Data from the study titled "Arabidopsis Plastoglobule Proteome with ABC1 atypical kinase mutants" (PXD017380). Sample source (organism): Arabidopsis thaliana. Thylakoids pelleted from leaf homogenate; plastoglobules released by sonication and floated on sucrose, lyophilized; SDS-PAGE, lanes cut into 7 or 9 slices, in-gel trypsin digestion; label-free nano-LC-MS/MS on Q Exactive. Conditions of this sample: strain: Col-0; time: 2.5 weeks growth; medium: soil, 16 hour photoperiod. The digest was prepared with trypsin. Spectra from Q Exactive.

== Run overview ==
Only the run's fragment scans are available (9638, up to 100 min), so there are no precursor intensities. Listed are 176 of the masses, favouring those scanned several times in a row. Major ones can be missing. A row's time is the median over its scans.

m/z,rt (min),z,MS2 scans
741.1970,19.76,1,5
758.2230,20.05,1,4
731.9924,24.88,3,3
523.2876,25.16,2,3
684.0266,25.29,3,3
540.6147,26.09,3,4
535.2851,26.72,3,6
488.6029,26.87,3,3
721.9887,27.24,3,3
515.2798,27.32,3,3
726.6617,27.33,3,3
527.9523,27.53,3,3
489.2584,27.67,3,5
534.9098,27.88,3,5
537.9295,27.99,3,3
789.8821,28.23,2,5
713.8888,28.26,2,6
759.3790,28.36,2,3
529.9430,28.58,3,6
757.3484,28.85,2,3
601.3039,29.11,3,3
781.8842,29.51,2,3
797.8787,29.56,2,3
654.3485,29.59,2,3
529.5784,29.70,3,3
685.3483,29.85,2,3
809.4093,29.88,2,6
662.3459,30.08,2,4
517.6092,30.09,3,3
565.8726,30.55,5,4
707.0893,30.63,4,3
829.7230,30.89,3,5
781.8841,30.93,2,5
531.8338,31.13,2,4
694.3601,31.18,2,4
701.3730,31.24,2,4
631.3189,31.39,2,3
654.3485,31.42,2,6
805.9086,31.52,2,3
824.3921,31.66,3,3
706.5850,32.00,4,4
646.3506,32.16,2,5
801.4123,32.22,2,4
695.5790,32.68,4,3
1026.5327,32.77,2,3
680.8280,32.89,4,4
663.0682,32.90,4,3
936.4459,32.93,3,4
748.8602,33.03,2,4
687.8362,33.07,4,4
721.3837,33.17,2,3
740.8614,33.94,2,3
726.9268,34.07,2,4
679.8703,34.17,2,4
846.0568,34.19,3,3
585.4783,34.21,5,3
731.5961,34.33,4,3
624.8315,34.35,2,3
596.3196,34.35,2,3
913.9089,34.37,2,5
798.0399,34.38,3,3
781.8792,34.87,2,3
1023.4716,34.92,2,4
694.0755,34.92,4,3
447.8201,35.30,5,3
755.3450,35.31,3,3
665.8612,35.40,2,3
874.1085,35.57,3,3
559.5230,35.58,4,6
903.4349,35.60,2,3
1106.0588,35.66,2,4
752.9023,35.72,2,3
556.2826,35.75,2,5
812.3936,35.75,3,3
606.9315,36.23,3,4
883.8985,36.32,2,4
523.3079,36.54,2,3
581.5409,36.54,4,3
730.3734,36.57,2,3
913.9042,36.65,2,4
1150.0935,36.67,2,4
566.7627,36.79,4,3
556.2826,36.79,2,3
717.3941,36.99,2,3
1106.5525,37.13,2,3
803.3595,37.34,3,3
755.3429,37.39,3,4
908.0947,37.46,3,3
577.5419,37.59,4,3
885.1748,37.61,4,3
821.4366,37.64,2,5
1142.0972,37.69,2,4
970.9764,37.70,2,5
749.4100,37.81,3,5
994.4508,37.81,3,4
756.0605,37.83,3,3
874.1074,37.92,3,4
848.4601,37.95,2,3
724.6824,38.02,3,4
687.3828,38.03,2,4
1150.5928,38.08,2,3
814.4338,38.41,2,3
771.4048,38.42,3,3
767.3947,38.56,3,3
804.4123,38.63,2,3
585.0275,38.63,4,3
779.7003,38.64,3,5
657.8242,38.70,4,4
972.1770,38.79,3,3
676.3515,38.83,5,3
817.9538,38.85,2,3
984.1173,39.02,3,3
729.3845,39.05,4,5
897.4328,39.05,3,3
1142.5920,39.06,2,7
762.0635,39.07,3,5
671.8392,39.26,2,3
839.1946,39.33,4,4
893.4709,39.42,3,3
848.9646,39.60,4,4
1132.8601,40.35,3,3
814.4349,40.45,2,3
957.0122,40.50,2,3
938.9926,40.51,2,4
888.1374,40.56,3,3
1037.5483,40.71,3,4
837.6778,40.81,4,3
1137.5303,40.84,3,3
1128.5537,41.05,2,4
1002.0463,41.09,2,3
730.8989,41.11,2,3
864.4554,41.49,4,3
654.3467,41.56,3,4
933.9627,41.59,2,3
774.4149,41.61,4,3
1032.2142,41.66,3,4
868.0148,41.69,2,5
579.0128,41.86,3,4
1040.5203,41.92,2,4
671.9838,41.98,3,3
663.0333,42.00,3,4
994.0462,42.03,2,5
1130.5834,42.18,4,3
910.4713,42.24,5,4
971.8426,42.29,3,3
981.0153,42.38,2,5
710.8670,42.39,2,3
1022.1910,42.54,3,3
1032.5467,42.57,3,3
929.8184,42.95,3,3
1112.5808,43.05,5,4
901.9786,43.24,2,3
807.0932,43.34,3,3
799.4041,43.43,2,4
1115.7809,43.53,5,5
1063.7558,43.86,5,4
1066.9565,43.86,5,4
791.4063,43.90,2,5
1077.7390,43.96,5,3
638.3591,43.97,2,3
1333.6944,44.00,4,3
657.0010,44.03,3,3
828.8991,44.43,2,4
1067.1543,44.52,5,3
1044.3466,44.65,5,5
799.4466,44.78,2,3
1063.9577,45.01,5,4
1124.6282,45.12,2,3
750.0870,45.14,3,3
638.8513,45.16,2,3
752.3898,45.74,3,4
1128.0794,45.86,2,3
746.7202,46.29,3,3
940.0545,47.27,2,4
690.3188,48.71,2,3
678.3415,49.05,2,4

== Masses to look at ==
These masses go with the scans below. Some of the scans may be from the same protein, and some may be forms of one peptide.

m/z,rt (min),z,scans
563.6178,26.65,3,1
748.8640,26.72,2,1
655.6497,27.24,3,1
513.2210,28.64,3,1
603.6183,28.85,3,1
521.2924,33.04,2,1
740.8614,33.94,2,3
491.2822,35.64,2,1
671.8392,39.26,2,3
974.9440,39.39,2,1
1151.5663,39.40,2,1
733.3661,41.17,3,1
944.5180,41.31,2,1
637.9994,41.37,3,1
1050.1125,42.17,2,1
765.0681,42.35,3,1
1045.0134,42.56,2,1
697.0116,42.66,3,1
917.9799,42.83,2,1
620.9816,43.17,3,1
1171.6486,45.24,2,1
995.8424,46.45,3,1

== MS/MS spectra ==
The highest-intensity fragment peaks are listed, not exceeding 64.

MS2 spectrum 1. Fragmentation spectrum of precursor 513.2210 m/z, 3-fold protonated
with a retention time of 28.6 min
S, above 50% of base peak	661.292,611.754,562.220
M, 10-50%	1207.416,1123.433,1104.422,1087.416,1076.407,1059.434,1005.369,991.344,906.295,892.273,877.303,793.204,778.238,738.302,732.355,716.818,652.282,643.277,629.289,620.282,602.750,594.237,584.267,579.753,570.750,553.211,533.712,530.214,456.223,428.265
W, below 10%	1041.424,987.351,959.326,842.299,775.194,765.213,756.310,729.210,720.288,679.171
Plausible peptides: {"SEVVGYM[Oxidation]GDDNLAK + an aluminium ion in place of three protons (+23.958 Da) (site open)": 0.90}
From: Malate dehydrogenase 1, mitochondrial (At1g53240, Q9ZP06)
Ion assignments:
| m/z | ion |
|---|---|
| 562.220 | y10^2 |
| 611.754 | y11^2 |
| 661.292 | y12^2 |
| 1059.434 | y10-CH4SO |
| 553.211 | y10-H2O^2 |
| 1123.433 | y10 |
| 602.750 | y11-H2O^2 |
| 738.302 | y7-H2O |
| 629.289 | y12-CH4SO^2 |
| 652.282 | y12-H2O^2 |
| 533.712 | y9^2 |
| 579.753 | y11-CH4SO^2 |
| 584.267 | y5 |
| 1207.416 | b11 |
| 756.310 | y7 |

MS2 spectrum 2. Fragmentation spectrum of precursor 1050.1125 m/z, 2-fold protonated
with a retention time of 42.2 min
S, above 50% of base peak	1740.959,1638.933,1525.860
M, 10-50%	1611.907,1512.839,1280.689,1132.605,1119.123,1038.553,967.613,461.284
Plausible peptides: {"SLLFIESADRPGLLVELVK": 0.90}
From: ACT domain-containing protein ACR11 (ACR11, Q9FZ47)
Ion assignments:
| m/z | ion |
|---|---|
| 1525.860 | y14 |
| 1638.933 | y15 |
| 1740.959 | b16 |
| 1611.907 | b15 |
| 1512.839 | b14 |
| 461.284 | b4 |
| 1132.605 | b10 |
| 967.613 | y9 |

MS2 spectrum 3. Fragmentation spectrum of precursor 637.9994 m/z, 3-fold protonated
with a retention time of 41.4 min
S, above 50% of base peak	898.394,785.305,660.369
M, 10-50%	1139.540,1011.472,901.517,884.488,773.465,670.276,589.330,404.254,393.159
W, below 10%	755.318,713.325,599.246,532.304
Plausible peptides: unknown

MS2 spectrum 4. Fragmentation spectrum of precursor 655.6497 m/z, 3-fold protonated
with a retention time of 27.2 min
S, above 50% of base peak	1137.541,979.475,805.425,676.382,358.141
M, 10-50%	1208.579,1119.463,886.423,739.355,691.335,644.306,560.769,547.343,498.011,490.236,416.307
Plausible peptides: {"GHYLNATAGTC[+71.0371]EEMIKR": 0.45, "GHYLNATAGTC[+71.0371]EEMLKR": 0.45}
I/L variants: identical fragment masses.
From: Ribulose bisphosphate carboxylase large chain (rbcL, O03042) (or a close relative)
Ion assignments (best match):
| m/z | ion |
|---|---|
| 1137.541 | y9 |
| 979.475 | y7 |
| 805.425 | y6 |
| 676.382 | y5 |
| 1208.579 | y10 |
| 547.343 | y4 |
| 490.236 | y7^2 |
| 739.355 | b7-H2O |

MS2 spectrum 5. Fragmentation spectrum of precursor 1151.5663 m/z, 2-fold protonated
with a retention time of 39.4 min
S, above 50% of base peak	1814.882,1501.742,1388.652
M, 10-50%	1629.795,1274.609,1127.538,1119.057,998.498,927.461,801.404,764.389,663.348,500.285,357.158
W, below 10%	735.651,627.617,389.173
Plausible peptides: {"LSC[+71.0371]LGQQINFEAYTYPVER": 0.90}
From: Thylakoid lumenal 29 kDa protein, chloroplastic (TL29, P82281)
Ion assignments:
| m/z | ion |
|---|---|
| 1814.882 | y15 |
| 1388.652 | y11 |
| 1501.742 | y12 |
| 1629.795 | y13 |
| 500.285 | y4 |
| 1274.609 | y10 |
| 1127.538 | y9 |
| 927.461 | y7 |
| 998.498 | y8 |
| 764.389 | y6 |
| 357.158 | b3-H2O |
| 663.348 | y5 |

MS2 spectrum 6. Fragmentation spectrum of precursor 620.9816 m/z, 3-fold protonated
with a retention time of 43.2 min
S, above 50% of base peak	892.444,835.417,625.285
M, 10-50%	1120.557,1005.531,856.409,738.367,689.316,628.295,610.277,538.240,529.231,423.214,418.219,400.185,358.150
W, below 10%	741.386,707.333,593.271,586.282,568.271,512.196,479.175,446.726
Plausible peptides: {"NGVEEVLDLGPLSDFEK": 0.99}
From: Malate dehydrogenase 1, mitochondrial (At1g53240, Q9ZP06) (or a close relative)
Ion assignments:
| m/z | ion |
|---|---|
| 892.444 | y8 |
| 835.417 | y7 |
| 625.285 | y5 |
| 738.367 | y6 |
| 418.219 | y7^2 |
| 856.409 | b8 |
| 628.295 | b6 |
| 529.231 | b5 |
| 1120.557 | y10 |
| 1005.531 | y9 |
| 400.185 | b4 |
| 689.316 | internal-PLSDFE |
| 446.726 | y8^2 |
| 512.196 | b5-NH3 |
| 741.386 | b7 |

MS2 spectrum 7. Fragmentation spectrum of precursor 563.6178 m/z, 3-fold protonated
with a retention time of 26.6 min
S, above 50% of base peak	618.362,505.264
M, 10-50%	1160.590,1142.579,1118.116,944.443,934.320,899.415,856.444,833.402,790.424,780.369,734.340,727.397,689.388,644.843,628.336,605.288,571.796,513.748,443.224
Plausible peptides: {"KPETATVEVEDDSIR": 0.90}
From: hypothetical protein (AT9943_LOCUS12050, A0A7G2EPN7)
Ion assignments:
| m/z | ion |
|---|---|
| 856.444 | b8 |
| 734.340 | y6 |
| 605.288 | y5 |
| 833.402 | y7 |
| 727.397 | b7 |
| 944.443 | y8-H2O |
| 628.336 | b6 |

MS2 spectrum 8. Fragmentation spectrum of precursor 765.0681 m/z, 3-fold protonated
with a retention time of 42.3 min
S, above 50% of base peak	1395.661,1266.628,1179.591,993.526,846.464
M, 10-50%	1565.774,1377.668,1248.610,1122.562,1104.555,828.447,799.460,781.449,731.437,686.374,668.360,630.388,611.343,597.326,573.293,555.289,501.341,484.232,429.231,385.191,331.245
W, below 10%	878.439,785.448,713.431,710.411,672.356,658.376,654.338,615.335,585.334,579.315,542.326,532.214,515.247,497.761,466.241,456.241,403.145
Plausible peptides: {"IISDISVAVESGEFDTEGLLAK": 0.99}
From: ACT domain-containing protein ACR11 (ACR11, Q9FZ47)
Ion assignments:
| m/z | ion |
|---|---|
| 1266.628 | y12 |
| 993.526 | y9 |
| 1179.591 | y11 |
| 846.464 | y8 |
| 1395.661 | y13 |
| 731.437 | y7 |
| 501.341 | y5 |
| 1565.774 | y15 |
| 799.460 | b8 |
| 1122.562 | y10 |
| 1377.668 | y13-H2O |
| 1248.610 | y12-H2O |
| 630.388 | y6 |
| 429.231 | b4 |
| 781.449 | b8-H2O |
| 611.343 | b6-H2O |
| 1104.555 | y10-H2O |
| 828.447 | y8-H2O |
| 710.411 | b7-H2O |
| 403.145 | internal-ESGE |
| 713.431 | y7-H2O |
| 542.326 | b5 |

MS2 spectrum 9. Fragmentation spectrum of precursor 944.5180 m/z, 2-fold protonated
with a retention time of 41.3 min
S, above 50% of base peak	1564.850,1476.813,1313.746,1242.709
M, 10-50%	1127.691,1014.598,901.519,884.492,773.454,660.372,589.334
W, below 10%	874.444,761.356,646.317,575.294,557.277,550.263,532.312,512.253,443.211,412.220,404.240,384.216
Plausible peptides: {"GGPISYADIIQLAGQSAVK": 0.99}
From: Thylakoid lumenal 29 kDa protein, chloroplastic (TL29, P82281)
Ion assignments:
| m/z | ion |
|---|---|
| 1313.746 | y13 |
| 1242.709 | y12 |
| 1476.813 | y14 |
| 1014.598 | y10 |
| 901.519 | y9 |
| 660.372 | y7 |
| 589.334 | y6 |
| 1127.691 | y11 |
| 773.454 | y8 |
| 884.492 | y9-NH3 |
| 874.444 | b9 |
| 761.356 | b8 |
| 412.220 | b5 |
| 646.317 | b7 |
| 532.312 | y5 |
| 557.277 | b6-H2O |

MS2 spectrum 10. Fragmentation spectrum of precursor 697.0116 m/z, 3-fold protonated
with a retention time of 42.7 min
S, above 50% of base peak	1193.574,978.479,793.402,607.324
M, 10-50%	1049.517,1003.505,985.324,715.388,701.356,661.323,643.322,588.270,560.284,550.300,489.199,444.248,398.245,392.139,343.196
Plausible peptides: {"GNLLYTAYGSAGQWGLFDR": 0.90}
From: Thylakoid lumenal 29 kDa protein, chloroplastic (TL29, P82281)
Ion assignments:
| m/z | ion |
|---|---|
| 607.324 | y5 |
| 793.402 | y6 |
| 978.479 | y8 |
| 1193.574 | y11 |
| 1049.517 | y9 |
| 715.388 | b7-H2O |
| 398.245 | b4 |
| 550.300 | y4 |

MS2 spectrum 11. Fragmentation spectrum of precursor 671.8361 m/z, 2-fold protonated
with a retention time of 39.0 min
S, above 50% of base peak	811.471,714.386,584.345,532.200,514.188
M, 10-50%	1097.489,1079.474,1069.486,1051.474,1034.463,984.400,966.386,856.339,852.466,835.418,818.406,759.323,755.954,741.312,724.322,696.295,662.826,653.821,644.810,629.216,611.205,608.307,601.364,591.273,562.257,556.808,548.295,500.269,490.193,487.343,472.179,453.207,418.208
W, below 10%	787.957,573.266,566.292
Plausible peptides: no peptide assigned

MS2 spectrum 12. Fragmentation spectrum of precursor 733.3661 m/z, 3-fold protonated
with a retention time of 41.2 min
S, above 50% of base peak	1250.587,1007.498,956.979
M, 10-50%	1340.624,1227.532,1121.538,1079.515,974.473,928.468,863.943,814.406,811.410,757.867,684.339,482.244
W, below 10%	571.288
Plausible peptides: {"SPTGEVIFGGETMRFWDLR": 0.90}
From: Photosystem II CP43 reaction center protein (psbC, P56778)
Ion assignments:
| m/z | ion |
|---|---|
| 956.979 | y16^2 |
| 1007.498 | y17^2 |
| 814.406 | y13^2 |
| 757.867 | y12^2 |
| 863.943 | y14^2 |
| 928.468 | y15^2 |
| 684.339 | y11^2 |
Further peaks fit a co-eluting peptide: TIEFYTEVFGMK [z=2] - y4 482.244, y7 811.410, y8 974.473, y9 1121.538, y10 1250.587

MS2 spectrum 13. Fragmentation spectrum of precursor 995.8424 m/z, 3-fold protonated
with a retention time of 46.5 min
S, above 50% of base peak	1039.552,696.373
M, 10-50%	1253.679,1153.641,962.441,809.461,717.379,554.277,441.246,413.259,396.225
Plausible peptides: {"GLNGVPDVIEC[+71.0371]SYVQSTITELPFFASK": 0.60}
From: Malate dehydrogenase 1, mitochondrial (At1g53240, Q9ZP06), if the peptide is right
Ion assignments:
| m/z | ion |
|---|---|
| 1039.552 | y9 |
| 696.373 | y6 |
| 809.461 | y7 |
| 396.225 | y7-H2O^2 |
| 1253.679 | y11 |
| 441.246 | b5 |

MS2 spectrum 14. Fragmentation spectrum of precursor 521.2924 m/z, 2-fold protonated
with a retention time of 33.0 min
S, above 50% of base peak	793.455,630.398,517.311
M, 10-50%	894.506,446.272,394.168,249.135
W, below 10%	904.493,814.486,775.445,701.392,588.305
Plausible peptides: {"FTYLASAIR": 0.99}
From: Thylakoid lumenal 29 kDa protein, chloroplastic (TL29, P82281)
Ion assignments:
| m/z | ion |
|---|---|
| 793.455 | y7 |
| 517.311 | y5 |
| 630.398 | y6 |
| 894.506 | y8 |
| 446.272 | y4 |
| 775.445 | y7-H2O |

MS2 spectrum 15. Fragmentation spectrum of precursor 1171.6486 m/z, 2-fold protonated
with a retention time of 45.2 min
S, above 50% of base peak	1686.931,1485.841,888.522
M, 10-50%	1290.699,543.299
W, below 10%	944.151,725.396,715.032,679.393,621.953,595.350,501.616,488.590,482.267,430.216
Plausible peptides: {"ALINMISNPVNSTVPIAAEIFK": 0.60}
From: Malate dehydrogenase 1, mitochondrial (At1g53240, Q9ZP06), if the peptide is right
Ion assignments:
| m/z | ion |
|---|---|
| 1485.841 | y14 |
| 1686.931 | y16 |
| 888.522 | y8 |
| 543.299 | b5 |
| 725.396 | b7-H2O |

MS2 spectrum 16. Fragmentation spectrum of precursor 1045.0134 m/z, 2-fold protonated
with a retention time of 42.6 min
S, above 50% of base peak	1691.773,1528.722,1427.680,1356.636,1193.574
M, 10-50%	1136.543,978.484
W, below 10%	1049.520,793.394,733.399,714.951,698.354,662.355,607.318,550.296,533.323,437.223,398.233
Same neutral mass as scan 10, at another charge and at about the same time. Recurring here: scan 10's y4, y5, y6, y8, y9 and y11.
Plausible peptides: {"GNLLYTAYGSAGQWGLFDR": 0.99}
From: Thylakoid lumenal 29 kDa protein, chloroplastic (TL29, P82281)
Ion assignments:
| m/z | ion |
|---|---|
| 1528.722 | y14 |
| 1691.773 | y15 |
| 1356.636 | y12 |
| 1193.574 | y11 |
| 1427.680 | y13 |
| 1136.543 | y10 |
| 978.484 | y8 |
| 607.318 | y5 |
| 1049.520 | y9 |
| 793.394 | y6 |
| 398.233 | b4 |
| 733.399 | b7 |
| 662.355 | b6 |
| 550.296 | y4 |

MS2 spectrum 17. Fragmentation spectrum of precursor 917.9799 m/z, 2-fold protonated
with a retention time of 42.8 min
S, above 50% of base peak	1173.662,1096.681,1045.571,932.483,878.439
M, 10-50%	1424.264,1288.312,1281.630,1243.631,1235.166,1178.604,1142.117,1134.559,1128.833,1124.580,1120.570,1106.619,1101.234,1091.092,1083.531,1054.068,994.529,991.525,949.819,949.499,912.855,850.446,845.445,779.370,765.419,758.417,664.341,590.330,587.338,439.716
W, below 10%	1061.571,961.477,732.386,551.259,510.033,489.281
Plausible peptides: no confident match

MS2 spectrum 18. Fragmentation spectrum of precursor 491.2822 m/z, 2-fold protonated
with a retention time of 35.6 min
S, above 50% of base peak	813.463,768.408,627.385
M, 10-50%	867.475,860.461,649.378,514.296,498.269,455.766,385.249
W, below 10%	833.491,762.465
Plausible peptides: {"APWLEPLR": 0.99}
From: Photosystem II CP43 reaction center protein (psbC, P56778)
Ion assignments:
| m/z | ion |
|---|---|
| 813.463 | y6 |
| 627.385 | y5 |
| 455.766 | y7^2 |
| 514.296 | y4 |
| 385.249 | y3 |

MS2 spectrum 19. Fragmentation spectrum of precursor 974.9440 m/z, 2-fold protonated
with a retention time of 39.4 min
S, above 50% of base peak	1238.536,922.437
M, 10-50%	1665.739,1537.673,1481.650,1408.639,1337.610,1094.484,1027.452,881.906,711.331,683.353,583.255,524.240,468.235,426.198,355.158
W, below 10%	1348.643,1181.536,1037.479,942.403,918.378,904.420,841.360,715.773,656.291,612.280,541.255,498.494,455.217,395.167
Plausible peptides: {"WPGAEAVGSGDPLEDFC[+71.0371]K": 0.90}
From: Glyceraldehyde-3-phosphate dehydrogenase GAPB, chloroplastic (GAPB, P25857)
Ion assignments:
| m/z | ion |
|---|---|
| 1238.536 | y11 |
| 922.437 | y7 |
| 1337.610 | y12 |
| 1408.639 | y13 |
| 881.906 | y17^2 |
| 1027.452 | b11 |
| 1665.739 | y16 |
| 583.255 | y4 |
| 426.198 | internal-PGAEA |
| 1537.673 | y14 |
| 1481.650 | b15 |
| 1094.484 | y9 |
| 468.235 | y3 |
| 1181.536 | y10 |
| 1348.643 | b14-H2O |
| 455.217 | internal-DPLE |
| 1037.479 | y8 |
| 904.420 | y7-H2O |
| 612.280 | b6 |

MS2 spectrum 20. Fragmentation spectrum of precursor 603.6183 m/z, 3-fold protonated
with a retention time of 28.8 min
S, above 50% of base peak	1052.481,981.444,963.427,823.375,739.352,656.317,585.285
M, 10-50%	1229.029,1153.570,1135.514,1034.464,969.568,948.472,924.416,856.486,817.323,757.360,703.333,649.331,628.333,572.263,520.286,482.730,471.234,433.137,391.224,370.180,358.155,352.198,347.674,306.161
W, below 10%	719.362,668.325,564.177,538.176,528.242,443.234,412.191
Plausible peptides: {"GHYLNATAGTC[+71.0371]EEMIK": 0.45, "GHYLNATAGTC[+71.0371]EEMLK": 0.45}
I/L variants: identical fragment masses.
From: Ribulose bisphosphate carboxylase large chain (rbcL, O03042) (or a close relative)
Ion assignments (best match):
| m/z | ion |
|---|---|
| 981.444 | y8 |
| 1052.481 | y9 |
| 656.317 | b6 |
| 823.375 | y6 |
| 739.352 | b7-H2O |
| 963.427 | y8-H2O |
| 585.285 | b5 |
| 358.155 | b3 |
| 1034.464 | y9-H2O |
| 370.180 | b7-H2O^2 |
| 924.416 | y7 |
| 1135.514 | y10-H2O |
| 649.331 | y5 |
| 471.234 | b4 |
| 520.286 | y4 |
| 757.360 | b7 |
| 412.191 | y6^2 |

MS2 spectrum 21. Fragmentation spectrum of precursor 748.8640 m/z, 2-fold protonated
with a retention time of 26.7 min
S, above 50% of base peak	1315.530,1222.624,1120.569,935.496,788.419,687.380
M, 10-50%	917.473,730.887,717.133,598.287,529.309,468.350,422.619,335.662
Plausible peptides: {"M[Oxidation]QTGQFTSAPSAVR": 0.90}
From: S-adenosylmethionine carrier 1, chloroplastic/mitochondrial (SAMC1, Q94AG6)
Ion assignments:
| m/z | ion |
|---|---|
| 935.496 | y9 |
| 788.419 | y8 |
| 687.380 | y7 |
| 1120.569 | y11 |
| 917.473 | y9-H2O |
| 529.309 | y5 |

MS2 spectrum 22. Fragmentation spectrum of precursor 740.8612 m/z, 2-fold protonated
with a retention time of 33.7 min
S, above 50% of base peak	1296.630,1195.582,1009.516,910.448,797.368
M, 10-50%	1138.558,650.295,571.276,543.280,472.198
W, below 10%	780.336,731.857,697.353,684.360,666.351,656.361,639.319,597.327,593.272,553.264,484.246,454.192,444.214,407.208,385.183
Plausible peptides: {"SPTGEVIFGGETMR": 0.99}
From: Photosystem II CP43 reaction center protein (psbC, P56778)
Ion assignments:
| m/z | ion |
|---|---|
| 910.448 | y8 |
| 797.368 | y7 |
| 1195.582 | y11 |
| 1296.630 | y12 |
| 1009.516 | y9 |
| 650.295 | y6 |
| 1138.558 | y10 |
| 571.276 | b6 |
| 543.280 | a6 |
| 553.264 | b6-H2O |
| 454.192 | b5-H2O |
| 593.272 | y5 |
| 731.857 | precursor-H2O^2 |
| 684.360 | b7 |
| 407.208 | y3 |
| 656.361 | a7 |
| 780.336 | y7-NH3 |
| 666.351 | b7-H2O |
| 597.327 | internal-PTGEVI |

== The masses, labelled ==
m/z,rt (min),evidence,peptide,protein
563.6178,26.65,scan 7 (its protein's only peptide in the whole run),KPETATVEVEDDSIR,hypothetical protein (A0A7G2EPN7) (rests on one peptide)
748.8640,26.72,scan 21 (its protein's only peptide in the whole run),M[Oxidation]QTGQFTSAPSAVR,SAMC1 (rests on one peptide)
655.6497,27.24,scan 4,GHYLNATAGTC[+71.0371]EEMIKR (I or L uncertain),rbcL (or a close relative)
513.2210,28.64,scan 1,SEVVGYM[Oxidation]GDDNLAK + an aluminium ion in place of three protons (+23.958 Da) (site open),At1g53240
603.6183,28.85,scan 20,GHYLNATAGTC[+71.0371]EEMIK (I or L uncertain),rbcL (or a close relative)
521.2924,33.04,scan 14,FTYLASAIR,TL29
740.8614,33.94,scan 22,SPTGEVIFGGETMR,psbC
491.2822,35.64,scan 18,APWLEPLR,psbC
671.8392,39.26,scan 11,no label,-
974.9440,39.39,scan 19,WPGAEAVGSGDPLEDFC[+71.0371]K,GAPB
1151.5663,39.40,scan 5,LSC[+71.0371]LGQQINFEAYTYPVER,TL29
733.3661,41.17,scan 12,SPTGEVIFGGETMRFWDLR,psbC
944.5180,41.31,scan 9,GGPISYADIIQLAGQSAVK,TL29
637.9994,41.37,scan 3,no label,-
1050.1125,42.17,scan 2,SLLFIESADRPGLLVELVK,ACR11
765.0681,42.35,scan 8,IISDISVAVESGEFDTEGLLAK,ACR11
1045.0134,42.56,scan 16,GNLLYTAYGSAGQWGLFDR,TL29
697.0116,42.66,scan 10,GNLLYTAYGSAGQWGLFDR,TL29
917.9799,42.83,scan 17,no label,-
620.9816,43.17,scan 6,NGVEEVLDLGPLSDFEK,At1g53240 (or a close relative)
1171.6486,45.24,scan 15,ALINMISNPVNSTVPIAAEIFK (uncertain),"At1g53240, if the peptide is right"
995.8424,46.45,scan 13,GLNGVPDVIEC[+71.0371]SYVQSTITELPFFASK (uncertain),"At1g53240, if the peptide is right"

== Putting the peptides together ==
- Scans 1 and 6: 2 peptides of Malate dehydrogenase 1, mitochondrial (At1g53240, Q9ZP06). These scans cover residues 80-93 and 302-318 of its 341 residues. 1 of the peptides could also come from a close relative. Scans 13 and 15 may belong here too.
- Scans 2 and 8: 2 peptides of ACT domain-containing protein ACR11 (ACR11, Q9FZ47). These scans cover residues 212-252 of its 290 residues.
- Scans 4 and 20: 2 peptides of Ribulose bisphosphate carboxylase large chain (rbcL, O03042). These scans cover residues 237-253 of its 479 residues. Each could also come from a close relative.
- Scans 5, 9, 10, 14 and 16: 4 peptides of Thylakoid lumenal 29 kDa protein, chloroplastic (TL29, P82281). These scans cover residues 174-201, 210-228 and 323-341 of its 349 residues.
- Scans 12, 18 and 22: 3 peptides of Photosystem II CP43 reaction center protein (psbC, P56778). These scans cover residues 344-370 of its 473 residues.